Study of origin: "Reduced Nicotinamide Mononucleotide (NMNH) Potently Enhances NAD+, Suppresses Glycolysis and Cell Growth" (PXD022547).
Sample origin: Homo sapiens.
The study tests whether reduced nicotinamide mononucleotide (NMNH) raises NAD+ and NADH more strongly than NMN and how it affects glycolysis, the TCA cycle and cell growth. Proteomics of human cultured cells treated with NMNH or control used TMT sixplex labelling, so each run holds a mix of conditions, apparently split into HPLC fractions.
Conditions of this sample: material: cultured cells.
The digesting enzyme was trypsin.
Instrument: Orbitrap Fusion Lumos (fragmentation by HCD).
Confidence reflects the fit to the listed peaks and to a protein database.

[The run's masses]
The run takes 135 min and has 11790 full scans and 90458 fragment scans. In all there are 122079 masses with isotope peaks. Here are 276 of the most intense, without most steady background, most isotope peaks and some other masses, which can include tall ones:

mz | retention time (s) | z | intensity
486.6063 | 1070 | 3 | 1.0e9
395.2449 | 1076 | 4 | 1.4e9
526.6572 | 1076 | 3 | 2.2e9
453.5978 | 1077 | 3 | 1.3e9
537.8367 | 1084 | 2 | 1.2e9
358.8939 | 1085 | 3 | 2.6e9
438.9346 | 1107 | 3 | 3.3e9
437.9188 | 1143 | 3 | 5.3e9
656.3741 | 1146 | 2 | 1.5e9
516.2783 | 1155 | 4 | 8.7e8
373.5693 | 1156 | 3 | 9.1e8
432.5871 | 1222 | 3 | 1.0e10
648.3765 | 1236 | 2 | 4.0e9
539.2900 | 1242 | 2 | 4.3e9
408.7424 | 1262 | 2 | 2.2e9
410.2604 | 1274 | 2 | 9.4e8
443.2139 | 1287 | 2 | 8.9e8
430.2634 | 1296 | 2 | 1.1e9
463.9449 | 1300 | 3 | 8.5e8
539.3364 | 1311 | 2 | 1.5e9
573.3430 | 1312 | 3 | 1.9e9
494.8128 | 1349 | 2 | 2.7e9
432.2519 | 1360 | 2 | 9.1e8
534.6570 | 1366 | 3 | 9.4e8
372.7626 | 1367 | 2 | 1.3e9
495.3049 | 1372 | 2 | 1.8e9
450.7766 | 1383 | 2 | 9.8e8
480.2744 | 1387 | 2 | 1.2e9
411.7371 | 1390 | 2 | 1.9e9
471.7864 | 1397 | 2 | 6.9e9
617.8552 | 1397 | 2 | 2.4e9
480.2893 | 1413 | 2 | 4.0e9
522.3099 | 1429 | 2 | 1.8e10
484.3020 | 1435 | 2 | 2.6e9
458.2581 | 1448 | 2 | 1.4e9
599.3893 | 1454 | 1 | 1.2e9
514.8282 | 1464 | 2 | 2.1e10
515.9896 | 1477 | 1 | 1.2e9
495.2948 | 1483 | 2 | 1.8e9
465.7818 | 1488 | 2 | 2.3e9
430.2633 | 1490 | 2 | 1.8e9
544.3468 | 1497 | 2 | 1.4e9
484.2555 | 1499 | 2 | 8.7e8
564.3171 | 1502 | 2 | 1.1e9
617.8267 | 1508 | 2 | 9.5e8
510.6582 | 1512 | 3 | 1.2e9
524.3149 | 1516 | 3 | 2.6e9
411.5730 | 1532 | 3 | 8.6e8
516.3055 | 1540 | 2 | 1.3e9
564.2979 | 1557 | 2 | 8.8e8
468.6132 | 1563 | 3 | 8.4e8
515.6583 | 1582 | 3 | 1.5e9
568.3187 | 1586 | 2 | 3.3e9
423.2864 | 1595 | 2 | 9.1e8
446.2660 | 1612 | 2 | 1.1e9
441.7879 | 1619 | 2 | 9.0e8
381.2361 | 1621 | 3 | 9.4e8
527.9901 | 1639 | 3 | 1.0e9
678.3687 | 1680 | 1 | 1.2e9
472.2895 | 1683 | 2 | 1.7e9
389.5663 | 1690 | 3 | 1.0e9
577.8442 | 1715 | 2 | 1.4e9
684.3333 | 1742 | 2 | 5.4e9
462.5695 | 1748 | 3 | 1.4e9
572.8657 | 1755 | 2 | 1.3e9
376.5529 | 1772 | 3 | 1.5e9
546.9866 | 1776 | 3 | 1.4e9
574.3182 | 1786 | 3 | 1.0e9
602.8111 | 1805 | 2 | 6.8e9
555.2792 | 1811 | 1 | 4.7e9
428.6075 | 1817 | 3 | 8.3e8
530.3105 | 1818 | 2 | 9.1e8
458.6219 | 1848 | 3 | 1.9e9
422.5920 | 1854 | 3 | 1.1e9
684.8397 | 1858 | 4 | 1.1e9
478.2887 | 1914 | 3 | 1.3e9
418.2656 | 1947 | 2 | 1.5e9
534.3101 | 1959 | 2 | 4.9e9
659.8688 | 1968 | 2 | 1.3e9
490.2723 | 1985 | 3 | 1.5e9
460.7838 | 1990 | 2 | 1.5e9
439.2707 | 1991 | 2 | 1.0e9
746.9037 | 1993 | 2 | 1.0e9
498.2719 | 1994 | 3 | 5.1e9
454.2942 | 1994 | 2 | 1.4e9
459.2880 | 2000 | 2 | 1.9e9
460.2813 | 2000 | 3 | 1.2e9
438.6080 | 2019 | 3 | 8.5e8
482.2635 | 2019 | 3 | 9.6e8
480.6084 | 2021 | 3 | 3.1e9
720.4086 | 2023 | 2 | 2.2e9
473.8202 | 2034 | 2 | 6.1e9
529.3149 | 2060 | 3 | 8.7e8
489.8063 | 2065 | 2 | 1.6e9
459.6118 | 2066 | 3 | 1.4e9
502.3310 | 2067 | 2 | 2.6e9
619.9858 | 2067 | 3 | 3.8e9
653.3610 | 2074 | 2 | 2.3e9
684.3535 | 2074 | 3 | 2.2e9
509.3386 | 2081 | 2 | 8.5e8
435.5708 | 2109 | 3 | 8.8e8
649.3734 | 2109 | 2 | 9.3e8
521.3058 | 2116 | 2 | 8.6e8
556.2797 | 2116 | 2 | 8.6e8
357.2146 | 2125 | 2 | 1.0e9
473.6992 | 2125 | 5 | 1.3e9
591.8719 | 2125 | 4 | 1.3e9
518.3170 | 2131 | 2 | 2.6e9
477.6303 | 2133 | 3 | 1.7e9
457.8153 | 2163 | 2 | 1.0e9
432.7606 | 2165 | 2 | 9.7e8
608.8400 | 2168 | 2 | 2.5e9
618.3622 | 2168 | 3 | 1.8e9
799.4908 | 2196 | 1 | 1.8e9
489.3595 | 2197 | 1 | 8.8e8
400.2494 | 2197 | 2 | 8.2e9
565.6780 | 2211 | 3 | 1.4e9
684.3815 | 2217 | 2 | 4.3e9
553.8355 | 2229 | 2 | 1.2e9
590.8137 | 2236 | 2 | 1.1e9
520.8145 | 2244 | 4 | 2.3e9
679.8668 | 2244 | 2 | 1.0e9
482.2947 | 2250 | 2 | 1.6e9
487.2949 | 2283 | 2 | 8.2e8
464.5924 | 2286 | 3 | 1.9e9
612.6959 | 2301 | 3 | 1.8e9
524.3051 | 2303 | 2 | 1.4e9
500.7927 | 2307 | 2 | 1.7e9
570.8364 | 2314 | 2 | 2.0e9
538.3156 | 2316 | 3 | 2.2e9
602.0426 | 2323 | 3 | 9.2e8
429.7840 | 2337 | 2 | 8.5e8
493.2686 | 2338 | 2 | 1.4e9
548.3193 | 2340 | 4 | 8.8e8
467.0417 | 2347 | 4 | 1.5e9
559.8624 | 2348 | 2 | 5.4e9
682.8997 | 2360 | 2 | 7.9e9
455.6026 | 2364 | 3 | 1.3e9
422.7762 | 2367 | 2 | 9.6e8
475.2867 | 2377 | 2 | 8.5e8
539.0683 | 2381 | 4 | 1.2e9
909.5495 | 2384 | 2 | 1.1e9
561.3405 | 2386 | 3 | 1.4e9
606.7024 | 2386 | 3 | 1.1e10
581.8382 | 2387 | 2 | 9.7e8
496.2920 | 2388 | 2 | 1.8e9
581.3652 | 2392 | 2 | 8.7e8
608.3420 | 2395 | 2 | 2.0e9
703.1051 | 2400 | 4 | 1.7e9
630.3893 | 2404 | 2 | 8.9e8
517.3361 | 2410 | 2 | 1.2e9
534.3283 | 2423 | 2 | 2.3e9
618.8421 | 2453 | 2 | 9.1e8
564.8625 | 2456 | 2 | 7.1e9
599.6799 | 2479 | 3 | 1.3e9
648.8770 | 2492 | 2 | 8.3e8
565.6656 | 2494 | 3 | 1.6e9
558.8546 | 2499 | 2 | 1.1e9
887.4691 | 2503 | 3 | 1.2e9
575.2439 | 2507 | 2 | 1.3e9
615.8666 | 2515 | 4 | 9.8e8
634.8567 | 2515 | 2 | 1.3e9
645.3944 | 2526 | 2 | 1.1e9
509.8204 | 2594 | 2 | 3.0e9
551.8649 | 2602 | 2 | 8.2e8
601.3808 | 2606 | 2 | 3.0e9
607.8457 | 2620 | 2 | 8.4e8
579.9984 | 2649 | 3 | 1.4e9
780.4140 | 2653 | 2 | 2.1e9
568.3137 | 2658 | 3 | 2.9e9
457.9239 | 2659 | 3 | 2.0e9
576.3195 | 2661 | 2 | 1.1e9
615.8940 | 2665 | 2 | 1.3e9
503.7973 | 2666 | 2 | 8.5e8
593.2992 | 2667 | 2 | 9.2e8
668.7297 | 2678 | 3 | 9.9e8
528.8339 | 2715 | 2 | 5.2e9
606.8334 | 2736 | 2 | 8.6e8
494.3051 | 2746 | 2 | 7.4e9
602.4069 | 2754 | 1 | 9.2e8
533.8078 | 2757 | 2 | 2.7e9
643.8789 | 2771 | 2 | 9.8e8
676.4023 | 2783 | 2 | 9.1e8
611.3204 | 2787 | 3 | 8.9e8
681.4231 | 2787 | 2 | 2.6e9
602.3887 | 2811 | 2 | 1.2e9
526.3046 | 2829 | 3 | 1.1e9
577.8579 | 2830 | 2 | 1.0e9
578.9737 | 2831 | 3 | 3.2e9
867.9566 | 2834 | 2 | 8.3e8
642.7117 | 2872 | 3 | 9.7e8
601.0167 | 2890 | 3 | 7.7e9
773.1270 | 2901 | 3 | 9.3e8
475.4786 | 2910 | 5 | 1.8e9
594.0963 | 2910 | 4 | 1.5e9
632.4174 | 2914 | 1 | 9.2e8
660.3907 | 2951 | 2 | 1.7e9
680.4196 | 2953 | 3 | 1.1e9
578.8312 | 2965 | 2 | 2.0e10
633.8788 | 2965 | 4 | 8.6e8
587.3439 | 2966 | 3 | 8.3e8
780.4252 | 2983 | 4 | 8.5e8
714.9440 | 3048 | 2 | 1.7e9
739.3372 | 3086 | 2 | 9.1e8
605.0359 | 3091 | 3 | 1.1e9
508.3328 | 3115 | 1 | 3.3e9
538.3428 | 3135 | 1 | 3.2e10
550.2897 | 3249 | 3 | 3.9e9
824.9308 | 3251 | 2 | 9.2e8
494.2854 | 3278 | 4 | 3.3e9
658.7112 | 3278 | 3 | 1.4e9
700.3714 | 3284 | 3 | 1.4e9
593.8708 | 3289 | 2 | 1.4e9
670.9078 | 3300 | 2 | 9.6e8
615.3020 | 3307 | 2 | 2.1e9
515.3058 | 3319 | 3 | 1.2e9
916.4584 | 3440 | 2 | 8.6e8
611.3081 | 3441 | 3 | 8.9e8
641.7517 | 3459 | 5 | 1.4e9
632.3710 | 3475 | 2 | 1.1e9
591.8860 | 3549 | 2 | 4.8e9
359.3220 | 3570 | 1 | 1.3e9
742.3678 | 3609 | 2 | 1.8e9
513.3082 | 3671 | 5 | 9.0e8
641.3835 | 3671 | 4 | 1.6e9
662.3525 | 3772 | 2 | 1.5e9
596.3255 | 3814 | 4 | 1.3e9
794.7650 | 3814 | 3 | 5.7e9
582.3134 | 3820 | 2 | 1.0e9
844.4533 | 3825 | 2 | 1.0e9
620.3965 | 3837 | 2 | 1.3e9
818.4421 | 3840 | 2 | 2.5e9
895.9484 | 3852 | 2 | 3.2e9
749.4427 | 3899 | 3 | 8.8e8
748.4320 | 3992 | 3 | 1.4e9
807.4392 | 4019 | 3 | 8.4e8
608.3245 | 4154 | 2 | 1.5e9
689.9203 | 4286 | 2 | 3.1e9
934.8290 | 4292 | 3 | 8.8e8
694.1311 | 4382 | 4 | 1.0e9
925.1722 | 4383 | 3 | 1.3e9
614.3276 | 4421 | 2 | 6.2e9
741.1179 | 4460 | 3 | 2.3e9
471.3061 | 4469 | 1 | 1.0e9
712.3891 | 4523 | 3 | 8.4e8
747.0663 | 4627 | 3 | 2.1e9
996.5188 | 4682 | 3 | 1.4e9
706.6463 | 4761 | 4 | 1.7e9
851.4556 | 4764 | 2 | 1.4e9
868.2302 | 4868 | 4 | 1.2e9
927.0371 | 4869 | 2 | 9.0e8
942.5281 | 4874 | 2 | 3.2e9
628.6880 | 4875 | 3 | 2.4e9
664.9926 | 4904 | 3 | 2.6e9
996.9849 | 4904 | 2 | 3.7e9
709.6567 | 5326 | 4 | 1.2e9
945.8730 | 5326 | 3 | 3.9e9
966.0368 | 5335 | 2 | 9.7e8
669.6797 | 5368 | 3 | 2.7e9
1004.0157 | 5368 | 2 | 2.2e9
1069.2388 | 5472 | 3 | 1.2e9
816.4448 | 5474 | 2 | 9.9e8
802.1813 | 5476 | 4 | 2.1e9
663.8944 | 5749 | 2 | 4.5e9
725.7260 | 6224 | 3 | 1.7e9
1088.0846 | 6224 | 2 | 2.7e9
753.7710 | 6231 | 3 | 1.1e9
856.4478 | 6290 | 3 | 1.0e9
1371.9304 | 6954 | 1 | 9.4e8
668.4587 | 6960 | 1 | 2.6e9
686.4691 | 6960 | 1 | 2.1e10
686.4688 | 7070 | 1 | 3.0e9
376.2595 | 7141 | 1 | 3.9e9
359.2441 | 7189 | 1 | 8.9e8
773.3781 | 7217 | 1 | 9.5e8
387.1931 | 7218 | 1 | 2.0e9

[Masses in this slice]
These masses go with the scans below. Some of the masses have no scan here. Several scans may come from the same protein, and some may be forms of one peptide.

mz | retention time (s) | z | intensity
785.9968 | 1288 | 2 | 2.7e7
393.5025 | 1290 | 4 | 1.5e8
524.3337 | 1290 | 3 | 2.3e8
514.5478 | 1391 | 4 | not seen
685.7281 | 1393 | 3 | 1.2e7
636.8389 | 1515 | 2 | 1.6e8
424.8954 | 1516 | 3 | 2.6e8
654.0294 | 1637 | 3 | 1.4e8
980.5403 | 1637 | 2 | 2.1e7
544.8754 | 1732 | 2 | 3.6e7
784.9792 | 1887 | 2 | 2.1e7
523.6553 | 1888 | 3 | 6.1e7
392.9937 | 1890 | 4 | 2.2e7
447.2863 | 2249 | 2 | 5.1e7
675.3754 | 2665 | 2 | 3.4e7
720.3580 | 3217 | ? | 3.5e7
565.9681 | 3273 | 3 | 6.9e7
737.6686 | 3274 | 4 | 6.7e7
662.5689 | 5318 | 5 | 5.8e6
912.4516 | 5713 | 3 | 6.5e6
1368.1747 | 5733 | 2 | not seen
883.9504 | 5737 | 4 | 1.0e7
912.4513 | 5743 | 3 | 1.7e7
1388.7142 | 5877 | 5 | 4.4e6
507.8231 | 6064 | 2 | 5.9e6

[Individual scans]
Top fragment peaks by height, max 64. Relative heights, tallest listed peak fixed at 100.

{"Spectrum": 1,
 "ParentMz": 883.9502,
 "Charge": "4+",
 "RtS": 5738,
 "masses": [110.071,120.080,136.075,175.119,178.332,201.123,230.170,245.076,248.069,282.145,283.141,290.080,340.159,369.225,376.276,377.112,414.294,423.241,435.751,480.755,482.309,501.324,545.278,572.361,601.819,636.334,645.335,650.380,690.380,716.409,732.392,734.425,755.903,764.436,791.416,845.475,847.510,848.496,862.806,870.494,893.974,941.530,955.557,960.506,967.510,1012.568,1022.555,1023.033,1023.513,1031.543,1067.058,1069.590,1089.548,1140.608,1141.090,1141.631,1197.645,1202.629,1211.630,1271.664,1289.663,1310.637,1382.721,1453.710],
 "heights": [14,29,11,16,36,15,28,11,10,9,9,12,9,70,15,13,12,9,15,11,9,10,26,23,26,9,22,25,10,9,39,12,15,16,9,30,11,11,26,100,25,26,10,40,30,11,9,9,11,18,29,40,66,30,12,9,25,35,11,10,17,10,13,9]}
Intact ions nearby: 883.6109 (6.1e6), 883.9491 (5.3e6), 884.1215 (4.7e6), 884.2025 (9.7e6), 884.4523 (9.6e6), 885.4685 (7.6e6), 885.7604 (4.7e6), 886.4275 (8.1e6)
Putative peptide: (tmt)-IASAC(cam)LDELSC(cam)EFLLAGAGGAGAGAAPGPHLPPR
Confidence: 99%
Protein: Ubiquitin-conjugating enzyme E2 Q1 (UBE2Q1, Q7Z7E8)
Labelled peaks:
y8	870.494
y3	369.225
b8	1089.548
b7	960.506
y11	1069.590
b5	732.392
b9	1202.629
b6	845.475
Imm-F	120.080
tag ion	230.170
y9	941.530
y13	1197.645
b4	572.361
b10	1289.663
y1	175.119
y18^2	755.903
int LS	201.123
y8^2	435.751
Imm-H	110.071
y16	1382.721
int SC(cam)E	377.112
int C(cam)E	290.080
b2	414.294
int DE	245.076
y10	1012.568
b3	501.324
int SC(cam)	248.069
y19^2	791.416
y4	482.309

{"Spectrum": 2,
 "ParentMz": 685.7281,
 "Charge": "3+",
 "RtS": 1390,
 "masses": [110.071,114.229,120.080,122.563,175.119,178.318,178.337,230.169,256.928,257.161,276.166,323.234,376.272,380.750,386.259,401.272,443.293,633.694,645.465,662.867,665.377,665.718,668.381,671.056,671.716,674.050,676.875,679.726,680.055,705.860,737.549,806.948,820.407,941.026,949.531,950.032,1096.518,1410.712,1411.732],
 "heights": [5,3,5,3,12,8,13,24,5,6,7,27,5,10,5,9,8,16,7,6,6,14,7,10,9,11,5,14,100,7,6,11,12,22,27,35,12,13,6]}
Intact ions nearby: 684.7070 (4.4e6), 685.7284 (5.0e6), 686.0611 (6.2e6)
Putative peptide: (tmt)-GRPISHSTTEDLK(tmt)R
Confidence: 90%
Protein: ESF1 homolog (ESF1, Q9H501)
Labelled peaks:
parent-NH3^3	680.055
y3^2	323.234
tag ion	230.169
b13^2	941.026
parent-H2O^3	679.726
b11	1410.712
y1	175.119
y12^2	806.948
y4^2	380.750
b2	443.293
y3	645.465
b11^2	705.860
Imm-H	110.071

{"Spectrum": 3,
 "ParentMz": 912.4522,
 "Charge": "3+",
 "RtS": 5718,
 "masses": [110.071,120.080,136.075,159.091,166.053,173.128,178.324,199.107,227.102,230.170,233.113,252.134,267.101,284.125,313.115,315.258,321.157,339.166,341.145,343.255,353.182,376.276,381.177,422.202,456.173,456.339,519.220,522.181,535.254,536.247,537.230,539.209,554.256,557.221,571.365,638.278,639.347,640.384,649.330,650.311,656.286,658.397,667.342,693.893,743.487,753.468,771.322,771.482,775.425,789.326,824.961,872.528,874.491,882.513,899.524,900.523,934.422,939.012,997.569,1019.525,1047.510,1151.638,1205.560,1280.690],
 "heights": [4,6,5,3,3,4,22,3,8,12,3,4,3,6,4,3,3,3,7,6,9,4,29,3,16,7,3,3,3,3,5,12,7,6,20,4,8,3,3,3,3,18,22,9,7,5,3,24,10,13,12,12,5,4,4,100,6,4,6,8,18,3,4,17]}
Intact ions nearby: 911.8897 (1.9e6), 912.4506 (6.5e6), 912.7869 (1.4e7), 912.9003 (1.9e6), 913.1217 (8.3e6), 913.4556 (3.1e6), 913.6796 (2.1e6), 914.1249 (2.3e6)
Putative peptide: (tmt)-LLDSLEPPGEPGPSTNIPENDTVD
Confidence: 90%
Protein: Protein TFG (TFG, Q92734)
Labelled peaks:
b6	900.523
int EPPG	381.177
b5	771.482
b3	571.365
b4	658.397
b10	1280.690
int PEND	456.173
y7	789.326
a6	872.528
tag ion	230.170
int EP	227.102
int PGPSTN	554.256
a5	743.487
b2	456.339
int PEN	341.145
int PGE	284.125
b7	997.569
int PENDT	557.221
b1	343.255
b5-H2O	753.468
int PPG	252.134
b6-H2O	882.513
int EP-CO	199.107
a1	315.258
y7-H2O	771.322
int PENDTV	656.286
y2	233.113
int PGPS	339.166
int PPGEPG	535.254
b4-H2O	640.384

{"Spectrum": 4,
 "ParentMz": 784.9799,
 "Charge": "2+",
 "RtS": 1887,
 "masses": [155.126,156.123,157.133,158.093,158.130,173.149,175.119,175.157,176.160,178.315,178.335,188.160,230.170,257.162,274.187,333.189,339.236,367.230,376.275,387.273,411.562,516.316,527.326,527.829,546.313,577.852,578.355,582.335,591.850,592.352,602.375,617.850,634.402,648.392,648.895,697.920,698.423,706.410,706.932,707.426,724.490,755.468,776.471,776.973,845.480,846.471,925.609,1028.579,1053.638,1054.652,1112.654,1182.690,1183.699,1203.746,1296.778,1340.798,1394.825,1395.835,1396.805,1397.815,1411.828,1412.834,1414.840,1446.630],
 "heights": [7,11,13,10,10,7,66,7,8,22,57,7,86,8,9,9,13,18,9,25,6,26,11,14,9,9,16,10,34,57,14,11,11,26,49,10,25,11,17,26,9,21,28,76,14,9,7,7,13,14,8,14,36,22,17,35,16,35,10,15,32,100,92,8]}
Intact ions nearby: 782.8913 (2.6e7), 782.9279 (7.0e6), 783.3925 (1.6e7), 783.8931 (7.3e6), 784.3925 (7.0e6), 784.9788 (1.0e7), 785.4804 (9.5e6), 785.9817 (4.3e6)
Putative peptide: (tmt)-HK(tmt)SIEEIVR
Confidence: 99%
Protein: Flap endonuclease 1 (FEN1, P39748)
Labelled peaks:
tag ion	230.170
y1	175.119
b6^2	591.850
parent-NH3^2	776.471
y4	516.316
b7^2	648.392
y3	387.273
b1	367.230
b8	1394.825
y7	845.480
b6	1182.690
b5	1053.638
a1	339.236
b5^2	527.326
b8^2	697.920
y1-NH3	158.093
y2	274.187
b2	724.490
y2-NH3	257.162

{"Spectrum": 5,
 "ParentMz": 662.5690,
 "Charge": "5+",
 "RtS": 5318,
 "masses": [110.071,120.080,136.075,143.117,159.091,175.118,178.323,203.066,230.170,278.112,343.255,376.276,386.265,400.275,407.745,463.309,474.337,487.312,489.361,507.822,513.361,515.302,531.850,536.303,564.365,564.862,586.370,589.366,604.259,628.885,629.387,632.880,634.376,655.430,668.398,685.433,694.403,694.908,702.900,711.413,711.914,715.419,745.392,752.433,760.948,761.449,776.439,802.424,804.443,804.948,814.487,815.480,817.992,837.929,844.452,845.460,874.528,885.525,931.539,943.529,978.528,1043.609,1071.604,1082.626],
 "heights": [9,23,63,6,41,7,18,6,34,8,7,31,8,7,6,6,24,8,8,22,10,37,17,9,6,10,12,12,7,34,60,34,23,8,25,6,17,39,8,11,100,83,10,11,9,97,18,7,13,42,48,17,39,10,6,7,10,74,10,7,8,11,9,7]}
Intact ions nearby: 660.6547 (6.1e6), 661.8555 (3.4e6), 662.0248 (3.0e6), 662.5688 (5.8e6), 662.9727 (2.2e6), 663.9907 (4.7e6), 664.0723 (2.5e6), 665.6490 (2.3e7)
Putative peptide: (tmt)-LGISDVAWSSDSNLLVSASDDK(tmt)TLK(tmt)
Confidence: 99%
Protein: WD repeat-containing protein 5 (WDR5, P61964)
Labelled peaks:
y9^2	711.914
y10^2	761.449
b5	715.419
b7	885.525
b6	814.487
Imm-W	159.091
y11^2	817.992
tag ion	230.170
y7^2	632.880
y1	376.276
y8^2	668.398
y4^2	474.337
y5^2	531.850
y6^2	589.366
a8	1043.609
y12^2	874.528
b3	513.361
b8	1071.604
y2	489.361
b1	343.255
b2	400.275
int SD	203.066

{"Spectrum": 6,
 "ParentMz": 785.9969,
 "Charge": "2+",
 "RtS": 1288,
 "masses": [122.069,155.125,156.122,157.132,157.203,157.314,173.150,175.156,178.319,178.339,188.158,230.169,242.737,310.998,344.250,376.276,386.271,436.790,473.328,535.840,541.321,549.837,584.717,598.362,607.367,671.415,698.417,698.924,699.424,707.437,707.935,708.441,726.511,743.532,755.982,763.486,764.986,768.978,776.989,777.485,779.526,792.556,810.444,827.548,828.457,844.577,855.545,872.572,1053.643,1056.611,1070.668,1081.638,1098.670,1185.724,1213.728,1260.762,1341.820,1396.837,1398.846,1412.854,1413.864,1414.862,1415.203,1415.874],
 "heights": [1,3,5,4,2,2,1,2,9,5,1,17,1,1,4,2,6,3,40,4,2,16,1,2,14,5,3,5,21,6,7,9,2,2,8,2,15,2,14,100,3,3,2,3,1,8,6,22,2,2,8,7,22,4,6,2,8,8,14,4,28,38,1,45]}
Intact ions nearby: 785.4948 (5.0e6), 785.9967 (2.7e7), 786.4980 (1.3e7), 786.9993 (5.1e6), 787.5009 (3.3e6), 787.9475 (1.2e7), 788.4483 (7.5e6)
Putative peptide: (tmt)-RK(tmt)EPEPK(tmt)
Confidence: 98%
Protein: Flap endonuclease 1 (FEN1, P39748)
Labelled peaks:
parent-NH3^2	777.485
y2	473.328
b5	1098.670
b3	872.572
y4	699.424
tag ion	230.169
b5^2	549.837
parent-H2O^2	776.989
a5	1070.668
a3	844.577
b5-NH3	1081.638
b3-NH3	855.545
b1	386.271
y6	1185.724
y1	376.276
b2	743.532
b6^2	598.362
b5-NH3^2	541.321

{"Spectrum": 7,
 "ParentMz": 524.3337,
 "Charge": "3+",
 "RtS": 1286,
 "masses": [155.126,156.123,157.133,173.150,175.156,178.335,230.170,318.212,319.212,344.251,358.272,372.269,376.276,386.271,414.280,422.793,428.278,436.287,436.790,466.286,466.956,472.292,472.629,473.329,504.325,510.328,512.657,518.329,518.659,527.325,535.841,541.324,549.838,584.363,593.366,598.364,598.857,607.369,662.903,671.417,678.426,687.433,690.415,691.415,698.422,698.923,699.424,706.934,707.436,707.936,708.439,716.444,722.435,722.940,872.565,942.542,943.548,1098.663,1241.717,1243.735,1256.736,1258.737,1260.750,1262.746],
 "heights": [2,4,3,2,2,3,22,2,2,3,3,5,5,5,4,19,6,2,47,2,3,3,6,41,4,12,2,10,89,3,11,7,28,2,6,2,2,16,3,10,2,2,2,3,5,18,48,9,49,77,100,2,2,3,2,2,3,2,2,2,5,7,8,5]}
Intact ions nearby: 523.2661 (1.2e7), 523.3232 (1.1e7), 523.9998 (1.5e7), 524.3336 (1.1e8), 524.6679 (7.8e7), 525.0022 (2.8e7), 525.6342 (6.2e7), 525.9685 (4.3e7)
The same neutral mass as scan 6, at another charge and at about the same time. The peaks in common include that scan's b1, b3, b5, b5^2, b6^2, y1, y2 and y4.
Putative peptide: (tmt)-RK(tmt)EPEPK(tmt)
Confidence: 98%
Protein: Flap endonuclease 1 (FEN1, P39748)
Labelled peaks:
parent-NH3^3	518.659
y4	699.424
b3^2	436.790
y2	473.329
b5^2	549.838
tag ion	230.170
parent-H2O^3	518.329
b5-NH3^2	541.324
b3-NH3^2	428.278
y6^2	593.366
b2^2	372.269
b1	386.271
y1	376.276
b5	1098.663
b3	872.565
y3-H2O	584.363
b6^2	598.364

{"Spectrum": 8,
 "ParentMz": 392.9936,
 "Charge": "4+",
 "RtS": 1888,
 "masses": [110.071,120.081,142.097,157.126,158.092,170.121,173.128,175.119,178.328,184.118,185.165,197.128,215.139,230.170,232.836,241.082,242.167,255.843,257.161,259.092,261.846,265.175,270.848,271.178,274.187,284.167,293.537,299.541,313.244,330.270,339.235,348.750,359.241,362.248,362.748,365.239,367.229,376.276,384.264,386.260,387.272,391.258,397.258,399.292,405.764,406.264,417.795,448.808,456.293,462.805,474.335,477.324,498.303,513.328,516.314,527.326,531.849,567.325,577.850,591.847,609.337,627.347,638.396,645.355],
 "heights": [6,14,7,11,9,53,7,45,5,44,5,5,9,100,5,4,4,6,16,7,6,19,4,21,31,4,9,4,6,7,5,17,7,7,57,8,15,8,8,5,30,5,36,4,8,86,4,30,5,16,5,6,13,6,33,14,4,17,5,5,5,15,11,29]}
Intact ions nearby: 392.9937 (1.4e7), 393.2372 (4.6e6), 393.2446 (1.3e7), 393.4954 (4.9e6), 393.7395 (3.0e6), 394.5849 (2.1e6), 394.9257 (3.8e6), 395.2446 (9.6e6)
The same neutral mass as scan 4, at another charge and at about the same time. The peaks in common include that scan's b1, b5^2, b6^2, y1, y2, y3 and y4.
Putative peptide: (tmt)-HK(tmt)SIEEIVR
Confidence: 99%
Protein: Flap endonuclease 1 (FEN1, P39748)
Labelled peaks:
tag ion	230.170
b3^2	406.264
b2^2	362.748
y1	175.119
b1^2	184.118
b3-H2O^2	397.258
y4	516.314
y2	274.187
y3	387.272
y5	645.355
b3^3	271.178
y2-NH3	257.161
b4^2	462.805
b1	367.229
y5-H2O	627.347
b5^2	527.326
y4-H2O	498.303
y1-NH3	158.092
int EE	259.092
Imm-H	110.071
b6^2	591.847
a1	339.235
b2^3	242.167
int EE-H2O	241.082

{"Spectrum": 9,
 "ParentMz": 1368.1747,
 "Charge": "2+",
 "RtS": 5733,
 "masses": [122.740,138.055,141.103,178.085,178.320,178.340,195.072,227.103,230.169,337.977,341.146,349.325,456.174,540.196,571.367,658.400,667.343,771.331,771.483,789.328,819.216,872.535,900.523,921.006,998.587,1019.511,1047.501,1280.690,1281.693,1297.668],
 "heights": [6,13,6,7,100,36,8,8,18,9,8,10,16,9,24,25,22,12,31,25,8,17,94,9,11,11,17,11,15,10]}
The same neutral mass as scan 3, at another charge and at about the same time. The peaks in common include scan 3's b3, b4, b5, b6, b10 and y7.
Putative peptide: (tmt)-LLDSLEPPGEPGPSTNIPENDTVD
Confidence: 90%
Protein: Protein TFG (TFG, Q92734)
Labelled peaks:
b6	900.523
b5	771.483
b4	658.400
y7	789.328
b3	571.367
tag ion	230.169
a6	872.535
int PEND	456.174
b10 isotope	1281.693
b10	1280.690
int PEN	341.146

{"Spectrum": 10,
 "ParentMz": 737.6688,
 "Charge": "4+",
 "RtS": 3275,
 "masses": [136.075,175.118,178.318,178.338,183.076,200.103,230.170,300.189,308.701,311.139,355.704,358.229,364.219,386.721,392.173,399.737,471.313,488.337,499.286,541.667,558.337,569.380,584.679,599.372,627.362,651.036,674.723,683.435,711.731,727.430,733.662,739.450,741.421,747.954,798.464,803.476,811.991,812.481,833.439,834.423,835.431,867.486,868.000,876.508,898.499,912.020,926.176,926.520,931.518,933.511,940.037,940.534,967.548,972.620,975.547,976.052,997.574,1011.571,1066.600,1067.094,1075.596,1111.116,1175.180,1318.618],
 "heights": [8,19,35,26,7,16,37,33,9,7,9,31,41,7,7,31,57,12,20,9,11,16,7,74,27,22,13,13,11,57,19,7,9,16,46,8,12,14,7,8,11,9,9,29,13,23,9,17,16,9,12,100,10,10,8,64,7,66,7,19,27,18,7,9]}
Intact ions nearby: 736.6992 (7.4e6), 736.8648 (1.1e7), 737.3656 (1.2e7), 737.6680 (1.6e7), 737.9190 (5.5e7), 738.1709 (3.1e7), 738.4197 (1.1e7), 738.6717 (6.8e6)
Putative peptide: (tmt)-QLQQAQAAGAEQEVEK(tmt)FTK(tmt)R
Confidence: 99%
Protein: Flap endonuclease 1 (FEN1, P39748)
Labelled peaks:
y12^2	940.534
b3	599.372
y14^2	1011.571
y13^2	976.052
b2	471.313
b4	727.430
b5	798.464
tag ion	230.170
b1	358.229
y10^2	876.508
y15^2	1075.596
y12^3	627.362
y11^2	912.020
y13^3	651.036
y15-NH3^2	1067.094
y1	175.118
y16^2	1111.116
b6	926.520
int QA	200.103
y5^2	569.380
y8^2	747.954
y12-H2O^2	931.518
y7^2	683.435
y14^3	674.723
y9^2	811.991
y13-NH3^2	967.548
y9^3	541.667
y3-NH3^2	308.701
y10-NH3^2	868.000
y10-H2O^2	867.486
y9-NH3^2	803.476
y10^3	584.679
b7	997.574
y15-H2O^2	1066.600
y8-NH3^2	739.450

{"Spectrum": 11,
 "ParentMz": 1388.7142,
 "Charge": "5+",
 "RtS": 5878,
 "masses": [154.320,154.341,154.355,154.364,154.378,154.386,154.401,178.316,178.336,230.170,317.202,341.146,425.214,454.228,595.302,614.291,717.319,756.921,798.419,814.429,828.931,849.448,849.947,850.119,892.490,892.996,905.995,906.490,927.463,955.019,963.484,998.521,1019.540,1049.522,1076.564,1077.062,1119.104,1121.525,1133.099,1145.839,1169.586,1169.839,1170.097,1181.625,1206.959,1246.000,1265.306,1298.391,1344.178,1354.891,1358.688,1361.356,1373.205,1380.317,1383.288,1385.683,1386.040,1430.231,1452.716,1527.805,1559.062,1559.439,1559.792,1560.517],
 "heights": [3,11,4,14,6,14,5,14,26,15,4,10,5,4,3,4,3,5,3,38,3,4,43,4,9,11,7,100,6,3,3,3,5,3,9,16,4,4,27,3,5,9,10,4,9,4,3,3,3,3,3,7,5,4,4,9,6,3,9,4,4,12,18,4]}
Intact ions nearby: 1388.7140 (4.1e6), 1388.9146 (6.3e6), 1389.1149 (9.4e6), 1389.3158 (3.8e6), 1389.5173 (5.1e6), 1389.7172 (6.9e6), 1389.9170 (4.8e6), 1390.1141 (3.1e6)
Putative peptide: unknown

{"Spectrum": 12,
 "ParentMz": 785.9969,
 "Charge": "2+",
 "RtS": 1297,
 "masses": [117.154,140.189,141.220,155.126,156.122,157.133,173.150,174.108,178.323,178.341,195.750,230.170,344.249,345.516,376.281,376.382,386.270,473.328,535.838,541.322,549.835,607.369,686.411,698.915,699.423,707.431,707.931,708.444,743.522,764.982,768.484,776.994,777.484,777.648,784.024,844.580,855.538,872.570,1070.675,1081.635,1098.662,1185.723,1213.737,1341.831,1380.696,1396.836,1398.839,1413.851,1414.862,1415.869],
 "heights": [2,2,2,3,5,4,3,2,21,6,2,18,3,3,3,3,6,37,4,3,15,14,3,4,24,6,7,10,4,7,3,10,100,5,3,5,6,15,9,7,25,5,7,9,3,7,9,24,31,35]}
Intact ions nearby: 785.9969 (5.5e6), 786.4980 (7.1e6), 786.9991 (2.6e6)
Same precursor as scan 6 and at about the same time. Shared peaks include that scan's b1, b2, b3, b5, b5^2, y2, y4 and y6.
Putative peptide: (tmt)-RK(tmt)EPEPK(tmt)
Confidence: 95%
Protein: Flap endonuclease 1 (FEN1, P39748)
Labelled peaks:
parent-NH3^2	777.484
y2	473.328
b5	1098.662
y4	699.423
tag ion	230.170
b3	872.570
b5^2	549.835
parent-H2O^2	776.994
a5	1070.675
b5-NH3	1081.635
b3-NH3	855.538
b1	386.270
y6	1185.723
a3	844.580
b2	743.522
b5-NH3^2	541.322

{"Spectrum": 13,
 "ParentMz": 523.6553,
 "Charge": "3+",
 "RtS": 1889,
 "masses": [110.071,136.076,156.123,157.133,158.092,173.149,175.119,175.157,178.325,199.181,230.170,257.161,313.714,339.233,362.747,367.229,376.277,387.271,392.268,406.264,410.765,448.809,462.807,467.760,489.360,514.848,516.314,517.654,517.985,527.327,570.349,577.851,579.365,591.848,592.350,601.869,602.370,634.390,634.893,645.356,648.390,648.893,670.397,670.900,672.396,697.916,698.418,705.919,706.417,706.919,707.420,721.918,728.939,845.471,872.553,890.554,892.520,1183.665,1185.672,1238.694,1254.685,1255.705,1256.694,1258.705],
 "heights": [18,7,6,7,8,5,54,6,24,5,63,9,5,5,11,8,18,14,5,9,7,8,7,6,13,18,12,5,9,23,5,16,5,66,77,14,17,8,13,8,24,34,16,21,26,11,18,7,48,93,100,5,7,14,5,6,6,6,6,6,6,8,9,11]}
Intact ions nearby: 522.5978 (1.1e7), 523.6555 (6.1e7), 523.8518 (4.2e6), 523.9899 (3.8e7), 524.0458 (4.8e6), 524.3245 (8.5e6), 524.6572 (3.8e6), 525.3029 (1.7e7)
The same neutral mass as scan 4, at another charge and at about the same time. Recurring here: that scan's b1, b5^2, b6^2, b7^2, y1, y3, y4 and y7.
Putative peptide: (tmt)-HK(tmt)SIEEIVR
Confidence: 99%
Protein: Flap endonuclease 1 (FEN1, P39748)
Labelled peaks:
b6^2 isotope	592.350
b6^2	591.848
tag ion	230.170
y1	175.119
b7^2 isotope	648.893
b7^2	648.390
b5^2	527.327
Imm-H	110.071
y8^2 isotope	602.370
y7	845.471
y3	387.271
y8^2	601.869
y4	516.314
b2^2	362.747
parent-NH3^3	517.985
y2-NH3	257.161
b3^2	406.264
b1	367.229
y1-NH3	158.092
y5	645.356
b4^2	462.807
parent-H2O^3	517.654
a1	339.233

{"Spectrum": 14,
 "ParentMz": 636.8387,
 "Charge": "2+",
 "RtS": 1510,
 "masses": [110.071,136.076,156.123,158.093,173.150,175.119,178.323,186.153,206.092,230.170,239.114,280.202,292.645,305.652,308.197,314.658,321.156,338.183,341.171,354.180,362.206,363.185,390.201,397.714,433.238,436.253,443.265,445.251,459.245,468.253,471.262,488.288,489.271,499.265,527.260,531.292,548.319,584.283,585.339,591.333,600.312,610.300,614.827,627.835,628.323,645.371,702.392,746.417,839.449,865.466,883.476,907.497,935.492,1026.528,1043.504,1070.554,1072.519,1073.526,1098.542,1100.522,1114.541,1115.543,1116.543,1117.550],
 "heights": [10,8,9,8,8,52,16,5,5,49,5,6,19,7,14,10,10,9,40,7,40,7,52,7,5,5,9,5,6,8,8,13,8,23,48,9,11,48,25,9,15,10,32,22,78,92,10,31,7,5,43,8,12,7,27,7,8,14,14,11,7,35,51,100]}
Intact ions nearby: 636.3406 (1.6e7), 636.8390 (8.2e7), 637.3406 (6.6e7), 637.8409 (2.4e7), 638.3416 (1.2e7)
Putative peptide: (tmt)-C(cam)HTPPLYR
Confidence: 99%
Protein: Large ribosomal subunit protein eL20 (RPL18A, Q02543)
Labelled peaks:
y5	645.371
parent-NH3^2	628.323
b1	390.201
y1	175.119
tag ion	230.170
b2	527.260
y7	883.476
a1	362.206
y6	746.417
a2	499.265
parent-H2O^2	627.835
a3	600.312
int PPL	308.197
b6	935.492
y4	548.319
Imm-H	110.071
y2-NH3	321.156
b3-H2O	610.300
y2	338.183
y4-NH3	531.292
int PPLY	471.262
y1-NH3	158.093
Imm-Y	136.076
b6^2	468.253
a6	907.497
b4-H2O^2	354.180
b4^2	363.185
b6-H2O^2	459.245
y7-H2O	865.466
int HT	239.114
y7-H2O^2	433.238

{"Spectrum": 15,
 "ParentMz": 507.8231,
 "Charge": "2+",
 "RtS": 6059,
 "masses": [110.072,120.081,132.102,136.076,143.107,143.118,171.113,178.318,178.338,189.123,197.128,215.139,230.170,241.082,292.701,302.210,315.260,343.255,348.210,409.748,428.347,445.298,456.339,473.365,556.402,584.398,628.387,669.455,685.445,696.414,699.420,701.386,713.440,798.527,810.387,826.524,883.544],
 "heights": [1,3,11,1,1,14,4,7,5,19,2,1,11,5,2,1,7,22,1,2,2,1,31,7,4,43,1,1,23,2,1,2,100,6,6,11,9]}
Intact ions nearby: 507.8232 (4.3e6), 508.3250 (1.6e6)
Putative peptide: (tmt)-ILQELGL
Confidence: 99%
Protein: Flap endonuclease 1 (FEN1, P39748)
Labelled peaks:
b4	713.440
b3	584.398
b2	456.339
a4	685.445
b1	343.255
y2	189.123
b5	826.524
y1	132.102
tag ion	230.170
b6	883.544
a1	315.260
a5	798.527
a3	556.402
y2-H2O	171.113
b4-NH3	696.414
a2	428.347
y3	302.210

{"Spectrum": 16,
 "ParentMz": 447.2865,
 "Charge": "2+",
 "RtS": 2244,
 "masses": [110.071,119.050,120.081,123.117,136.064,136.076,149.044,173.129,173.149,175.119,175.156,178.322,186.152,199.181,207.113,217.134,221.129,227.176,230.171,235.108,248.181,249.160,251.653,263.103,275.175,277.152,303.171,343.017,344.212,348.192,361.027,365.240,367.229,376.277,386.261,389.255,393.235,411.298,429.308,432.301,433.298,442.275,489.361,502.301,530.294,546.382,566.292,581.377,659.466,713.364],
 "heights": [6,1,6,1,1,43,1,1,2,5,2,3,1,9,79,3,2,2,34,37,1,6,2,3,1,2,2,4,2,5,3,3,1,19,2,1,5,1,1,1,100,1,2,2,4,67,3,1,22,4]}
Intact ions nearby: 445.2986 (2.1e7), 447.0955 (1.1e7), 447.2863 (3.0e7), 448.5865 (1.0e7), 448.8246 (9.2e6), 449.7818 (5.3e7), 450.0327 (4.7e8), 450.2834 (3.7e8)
Putative peptide: not identified

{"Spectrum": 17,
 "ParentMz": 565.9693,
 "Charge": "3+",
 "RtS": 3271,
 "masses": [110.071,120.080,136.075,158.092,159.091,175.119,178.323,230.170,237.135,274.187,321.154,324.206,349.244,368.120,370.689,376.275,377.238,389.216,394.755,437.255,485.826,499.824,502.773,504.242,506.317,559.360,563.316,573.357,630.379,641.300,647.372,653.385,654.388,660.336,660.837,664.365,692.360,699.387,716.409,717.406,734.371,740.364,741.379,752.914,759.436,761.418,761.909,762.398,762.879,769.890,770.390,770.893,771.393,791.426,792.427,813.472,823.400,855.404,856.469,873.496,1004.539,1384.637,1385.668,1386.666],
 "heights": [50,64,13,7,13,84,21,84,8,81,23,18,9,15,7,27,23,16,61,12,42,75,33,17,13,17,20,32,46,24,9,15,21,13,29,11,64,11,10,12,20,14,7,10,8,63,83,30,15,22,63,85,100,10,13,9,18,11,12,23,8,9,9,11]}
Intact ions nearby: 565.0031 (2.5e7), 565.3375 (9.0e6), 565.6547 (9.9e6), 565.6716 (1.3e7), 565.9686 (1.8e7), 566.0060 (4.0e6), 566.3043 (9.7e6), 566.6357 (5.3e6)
Putative peptide: (tmt)-FWEMPEK(tmt)DR
Confidence: 99%
Protein: ESF1 homolog (ESF1, Q9H501)
Labelled peaks:
tag ion	230.170
y1	175.119
Imm-F	120.080
b3	692.360
y3-NH3	630.379
y6^2	502.773
y5	873.496
b1	377.238
b2	563.316
b4	823.400
y3^2	324.206
Imm-W	159.091
y8^2	660.336
y5^2	437.255
y5-NH3	856.469
int PEK(tmt)D	699.387
a3	664.365
a1	349.244
y6	1004.539
y1-NH3	158.092

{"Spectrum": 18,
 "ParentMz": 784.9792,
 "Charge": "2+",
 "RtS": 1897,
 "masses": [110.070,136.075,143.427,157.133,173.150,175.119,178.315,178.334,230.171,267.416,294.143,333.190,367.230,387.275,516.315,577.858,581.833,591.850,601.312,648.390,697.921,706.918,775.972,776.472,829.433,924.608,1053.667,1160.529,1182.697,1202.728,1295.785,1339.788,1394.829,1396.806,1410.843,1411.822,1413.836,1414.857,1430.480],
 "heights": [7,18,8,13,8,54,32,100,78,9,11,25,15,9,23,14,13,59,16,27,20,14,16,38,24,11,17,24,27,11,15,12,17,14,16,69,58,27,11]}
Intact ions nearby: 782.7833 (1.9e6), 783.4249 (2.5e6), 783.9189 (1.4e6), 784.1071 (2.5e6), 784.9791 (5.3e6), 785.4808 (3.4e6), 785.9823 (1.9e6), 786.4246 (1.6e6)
Same neutral mass as scan 13, at another charge and at about the same time. Shared peaks include scan 13's b1, b6^2, b7^2, y1, y3 and y4.
Putative peptide: (tmt)-HK(tmt)SIEEIVR
Confidence: 99%
Protein: Flap endonuclease 1 (FEN1, P39748)
Labelled peaks:
tag ion	230.171
b6^2	591.850
y1	175.119
parent-NH3^2	776.472
b6	1182.697
b7^2	648.390
y4	516.315
b8^2	697.921
b8	1394.829
parent-H2O^2	775.972
b7	1295.785
b1	367.230
y8	1202.728
b4	924.608
y3	387.275
Imm-H	110.070

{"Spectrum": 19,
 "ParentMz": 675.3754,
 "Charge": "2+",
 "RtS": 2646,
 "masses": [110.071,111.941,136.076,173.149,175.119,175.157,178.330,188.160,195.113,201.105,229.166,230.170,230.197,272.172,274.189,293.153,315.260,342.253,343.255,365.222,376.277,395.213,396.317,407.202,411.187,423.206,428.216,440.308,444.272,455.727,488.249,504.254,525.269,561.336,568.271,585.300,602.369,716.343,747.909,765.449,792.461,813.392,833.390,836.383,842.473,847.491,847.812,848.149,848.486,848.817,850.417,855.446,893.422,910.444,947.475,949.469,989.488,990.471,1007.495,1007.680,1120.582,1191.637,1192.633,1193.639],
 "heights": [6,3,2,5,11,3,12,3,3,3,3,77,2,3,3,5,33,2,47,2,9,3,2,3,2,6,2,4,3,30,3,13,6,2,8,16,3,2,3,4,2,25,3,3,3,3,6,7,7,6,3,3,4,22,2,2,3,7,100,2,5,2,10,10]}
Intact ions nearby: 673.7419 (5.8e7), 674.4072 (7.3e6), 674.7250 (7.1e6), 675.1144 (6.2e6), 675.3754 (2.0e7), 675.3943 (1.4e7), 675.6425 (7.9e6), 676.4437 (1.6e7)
Putative peptide: (tmt)-LPPPMPPSER
Confidence: 99%
Protein: Calcium homeostasis endoplasmic reticulum protein (CHERP, Q8IWX8)
Labelled peaks:
y9	1007.495
tag ion	230.170
b1	343.255
a1	315.260
y8^2	455.727
y7	813.392
y8	910.444
y5	585.300
y9^2	504.254
y1	175.119
y5-NH3	568.271
y9-NH3	990.471
int PPPM	423.206
y5^2	293.153
y8-NH3	893.422
b2	440.308
b5	765.449
y7^2	407.202
y9-H2O	989.488
int PP	195.113
y4	488.249
int PPSE	411.187
y6	716.343

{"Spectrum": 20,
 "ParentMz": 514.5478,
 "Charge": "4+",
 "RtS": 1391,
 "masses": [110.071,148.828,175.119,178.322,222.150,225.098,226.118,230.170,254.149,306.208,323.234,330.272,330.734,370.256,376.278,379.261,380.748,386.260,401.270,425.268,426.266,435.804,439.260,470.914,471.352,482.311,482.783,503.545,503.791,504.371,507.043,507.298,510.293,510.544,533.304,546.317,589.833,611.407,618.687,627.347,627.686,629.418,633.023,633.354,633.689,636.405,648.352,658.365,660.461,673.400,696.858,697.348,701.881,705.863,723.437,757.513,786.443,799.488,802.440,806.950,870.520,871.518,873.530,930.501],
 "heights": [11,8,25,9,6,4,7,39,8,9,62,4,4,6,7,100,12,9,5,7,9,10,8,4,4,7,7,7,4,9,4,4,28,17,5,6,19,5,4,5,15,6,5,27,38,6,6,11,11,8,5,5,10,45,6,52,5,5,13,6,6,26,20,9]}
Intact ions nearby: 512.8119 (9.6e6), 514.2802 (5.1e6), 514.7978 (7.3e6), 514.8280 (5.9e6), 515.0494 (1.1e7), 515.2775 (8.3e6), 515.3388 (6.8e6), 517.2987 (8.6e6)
Same neutral mass as scan 2, in a different charge state and at about the same time. Shared peaks include that scan's b11^2, y1, y3^2, y4^2 and y12^2.
Putative peptide: (tmt)-GRPISHSTTEDLK(tmt)R
Confidence: 99%
Protein: ESF1 homolog (ESF1, Q9H501)
Labelled peaks:
y3^2	323.234
b11^2	705.863
tag ion	230.170
parent-NH3^4	510.293
y5-H2O	871.518
y1	175.119
y8^2	589.833
parent-NH3^4 isotope	510.544
b13^3	627.686
y4^2	380.748
Imm-H	110.071
y9^2	658.365
y10^2	701.881
b2-NH3	426.266
b6^2	439.260
b7^2	482.783
b5-NH3	723.437
b2^2	222.150
b10^2	648.352
y12^2	806.950
y7^2	546.317
b4-NH3	636.405
b11-H2O^2	696.858
b11-NH3^2	697.348
b8^2	533.304
b11^3	470.914
int SH	225.098
int LK(tmt)	471.352

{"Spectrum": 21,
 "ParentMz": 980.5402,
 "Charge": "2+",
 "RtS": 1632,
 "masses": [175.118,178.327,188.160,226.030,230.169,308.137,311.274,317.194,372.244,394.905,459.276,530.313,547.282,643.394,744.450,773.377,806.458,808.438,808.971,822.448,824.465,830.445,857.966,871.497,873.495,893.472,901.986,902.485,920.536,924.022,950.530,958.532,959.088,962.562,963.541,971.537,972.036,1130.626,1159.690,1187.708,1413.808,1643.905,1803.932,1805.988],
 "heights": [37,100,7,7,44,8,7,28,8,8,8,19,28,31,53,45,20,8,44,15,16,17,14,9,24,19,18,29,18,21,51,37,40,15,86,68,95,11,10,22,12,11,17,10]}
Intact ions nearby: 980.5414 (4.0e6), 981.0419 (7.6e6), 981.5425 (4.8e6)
Putative peptide: (ac)-ATEEK(tmt)K(tmt)PETEAAR
Confidence: 99%
Protein: WD repeat-containing protein 5 (WDR5, P61964)
Labelled peaks:
parent-NH3^2	972.036
parent-H2O^2	971.537
y9^2	744.450
y7	773.377
tag ion	230.169
y10^2	808.971
y1	175.118
y3	317.194
y5	547.282
y11^2	873.495
b6	1187.708
y12^2	924.022
b12^2	893.472
b5	830.445
b10^2	822.448
b11^2	857.966
b8	1413.808
y8	1130.626
b10	1643.905

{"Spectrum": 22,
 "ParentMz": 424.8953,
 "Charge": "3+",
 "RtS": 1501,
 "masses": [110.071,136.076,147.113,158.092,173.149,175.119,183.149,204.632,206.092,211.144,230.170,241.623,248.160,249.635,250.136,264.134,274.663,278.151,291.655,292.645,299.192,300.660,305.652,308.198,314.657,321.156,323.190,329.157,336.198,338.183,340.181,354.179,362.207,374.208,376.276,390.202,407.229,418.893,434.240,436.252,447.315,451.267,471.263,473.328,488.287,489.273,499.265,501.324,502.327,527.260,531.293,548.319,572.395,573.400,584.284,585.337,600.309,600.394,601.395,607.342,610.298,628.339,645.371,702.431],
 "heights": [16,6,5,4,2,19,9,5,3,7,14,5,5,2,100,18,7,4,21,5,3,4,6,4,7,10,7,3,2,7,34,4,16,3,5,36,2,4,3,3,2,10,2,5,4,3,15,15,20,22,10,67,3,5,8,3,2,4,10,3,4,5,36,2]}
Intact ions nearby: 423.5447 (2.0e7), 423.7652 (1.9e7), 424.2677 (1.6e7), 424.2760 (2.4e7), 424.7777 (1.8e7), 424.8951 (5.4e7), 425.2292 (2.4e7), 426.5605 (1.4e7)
Same neutral mass as scan 14, at another charge and at about the same time. Shared peaks include that scan's b1, b2, y1, y2, y4 and y5.
Putative peptide: (tmt)-C(cam)HTPPLYR
Confidence: 99%
Protein: Large ribosomal subunit protein eL20 (RPL18A, Q02543)
Labelled peaks:
y4	548.319
y5	645.371
b1	390.202
b2	527.260
y1	175.119
b2^2	264.134
a1	362.207
Imm-H	110.071
a2	499.265
tag ion	230.170
y2-NH3	321.156
y4-NH3	531.293
y3	451.267
int PL-CO	183.149
b3^2	314.657
y4^2	274.663
y5^2	323.190
int PL	211.144
y2	338.183
b3-H2O^2	305.652
Imm-Y	136.076
parent-H2O^3	418.893
b4-H2O^2	354.179
y1-NH3	158.092
b3-H2O	610.298
int PPL	308.198
y3-NH3	434.240
int PLY	374.208
a3	600.309
int PPLY	471.263

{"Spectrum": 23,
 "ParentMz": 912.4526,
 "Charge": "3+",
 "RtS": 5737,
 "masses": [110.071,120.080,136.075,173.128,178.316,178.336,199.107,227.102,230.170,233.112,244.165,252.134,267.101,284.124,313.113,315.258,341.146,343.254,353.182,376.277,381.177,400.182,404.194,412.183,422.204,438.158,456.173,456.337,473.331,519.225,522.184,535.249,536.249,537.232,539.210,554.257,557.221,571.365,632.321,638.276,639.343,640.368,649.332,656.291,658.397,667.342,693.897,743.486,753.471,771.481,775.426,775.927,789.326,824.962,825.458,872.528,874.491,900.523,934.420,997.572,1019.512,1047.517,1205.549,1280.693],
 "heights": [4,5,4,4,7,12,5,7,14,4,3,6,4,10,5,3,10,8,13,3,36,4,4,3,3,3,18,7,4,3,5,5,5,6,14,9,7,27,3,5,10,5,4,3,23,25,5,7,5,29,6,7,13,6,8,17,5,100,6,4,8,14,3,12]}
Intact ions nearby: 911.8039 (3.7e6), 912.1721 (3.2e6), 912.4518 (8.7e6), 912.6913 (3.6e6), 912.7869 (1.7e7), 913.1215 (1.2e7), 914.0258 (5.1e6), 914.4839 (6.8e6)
The same neutral mass as scan 9, in a different charge state and at about the same time. Recurring here: scan 9's b3, b4, b5, b6, b10 and y7.
Putative peptide: (tmt)-LLDSLEPPGEPGPSTNIPENDTVD
Confidence: 90%
Protein: Protein TFG (TFG, Q92734)
Labelled peaks:
b6	900.523
int EPPG	381.177
b5	771.481
b3	571.365
b4	658.397
int PEND	456.173
a6	872.528
tag ion	230.170
y7	789.326
b10	1280.693
int PEN	341.146
int PGE	284.124
int PGPSTN	554.257
b1	343.254
a5	743.486
int PENDT	557.221
b2	456.337
int PPG	252.134
b5-H2O	753.471
int PPGEPG	535.249
b7	997.572
int PSTN	400.182
y2	233.112
int PENDTV	656.291
a1	315.258

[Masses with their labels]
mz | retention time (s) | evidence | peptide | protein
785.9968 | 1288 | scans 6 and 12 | (tmt)-RK(tmt)EPEPK(tmt) | FEN1
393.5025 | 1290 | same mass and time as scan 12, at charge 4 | (tmt)-RK(tmt)EPEPK(tmt) | FEN1
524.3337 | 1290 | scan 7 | (tmt)-RK(tmt)EPEPK(tmt) | FEN1
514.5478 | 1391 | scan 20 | (tmt)-GRPISHSTTEDLK(tmt)R | ESF1
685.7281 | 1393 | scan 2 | (tmt)-GRPISHSTTEDLK(tmt)R | ESF1
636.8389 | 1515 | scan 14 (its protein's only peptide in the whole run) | (tmt)-C(cam)HTPPLYR | RPL18A (rests on one peptide)
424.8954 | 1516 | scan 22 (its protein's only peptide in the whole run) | (tmt)-C(cam)HTPPLYR | RPL18A (rests on one peptide)
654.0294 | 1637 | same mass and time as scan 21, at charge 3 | (ac)-ATEEK(tmt)K(tmt)PETEAAR | WDR5
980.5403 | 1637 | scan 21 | (ac)-ATEEK(tmt)K(tmt)PETEAAR | WDR5
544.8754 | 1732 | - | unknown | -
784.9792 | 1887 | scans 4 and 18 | (tmt)-HK(tmt)SIEEIVR | FEN1
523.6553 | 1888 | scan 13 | (tmt)-HK(tmt)SIEEIVR | FEN1
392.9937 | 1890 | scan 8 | (tmt)-HK(tmt)SIEEIVR | FEN1
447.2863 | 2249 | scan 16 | unknown | -
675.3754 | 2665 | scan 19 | (tmt)-LPPPMPPSER | CHERP
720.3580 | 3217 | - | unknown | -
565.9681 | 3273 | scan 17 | (tmt)-FWEMPEK(tmt)DR | ESF1
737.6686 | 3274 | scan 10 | (tmt)-QLQQAQAAGAEQEVEK(tmt)FTK(tmt)R | FEN1
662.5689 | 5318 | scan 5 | (tmt)-LGISDVAWSSDSNLLVSASDDK(tmt)TLK(tmt) | WDR5
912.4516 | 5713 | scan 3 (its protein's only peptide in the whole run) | (tmt)-LLDSLEPPGEPGPSTNIPENDTVD | TFG (rests on one peptide)
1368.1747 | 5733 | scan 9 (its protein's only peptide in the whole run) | (tmt)-LLDSLEPPGEPGPSTNIPENDTVD | TFG (rests on one peptide)
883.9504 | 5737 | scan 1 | (tmt)-IASAC(cam)LDELSC(cam)EFLLAGAGGAGAGAAPGPHLPPR | UBE2Q1
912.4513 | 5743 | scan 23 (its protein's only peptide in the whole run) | (tmt)-LLDSLEPPGEPGPSTNIPENDTVD | TFG (rests on one peptide)
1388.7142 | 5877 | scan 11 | unknown | -
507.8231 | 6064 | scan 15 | (tmt)-ILQELGL | FEN1

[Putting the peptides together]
- Scans 2, 17 and 20: 2 peptides of ESF1 homolog (ESF1, Q9H501). These scans cover residues 22-30 and 57-70 of its 851 residues.
- Scans 4, 6, 7, 8, 10, 12, 13, 15 and 18: 4 peptides of Flap endonuclease 1 (FEN1, P39748). These scans cover residues 110-129, 212-218, 253-261 and 355-361 of its 380 residues.
- Scans 5 and 21: 2 peptides of WD repeat-containing protein 5 (WDR5, P61964). These scans cover residues 2-14 and 88-112 of its 334 residues.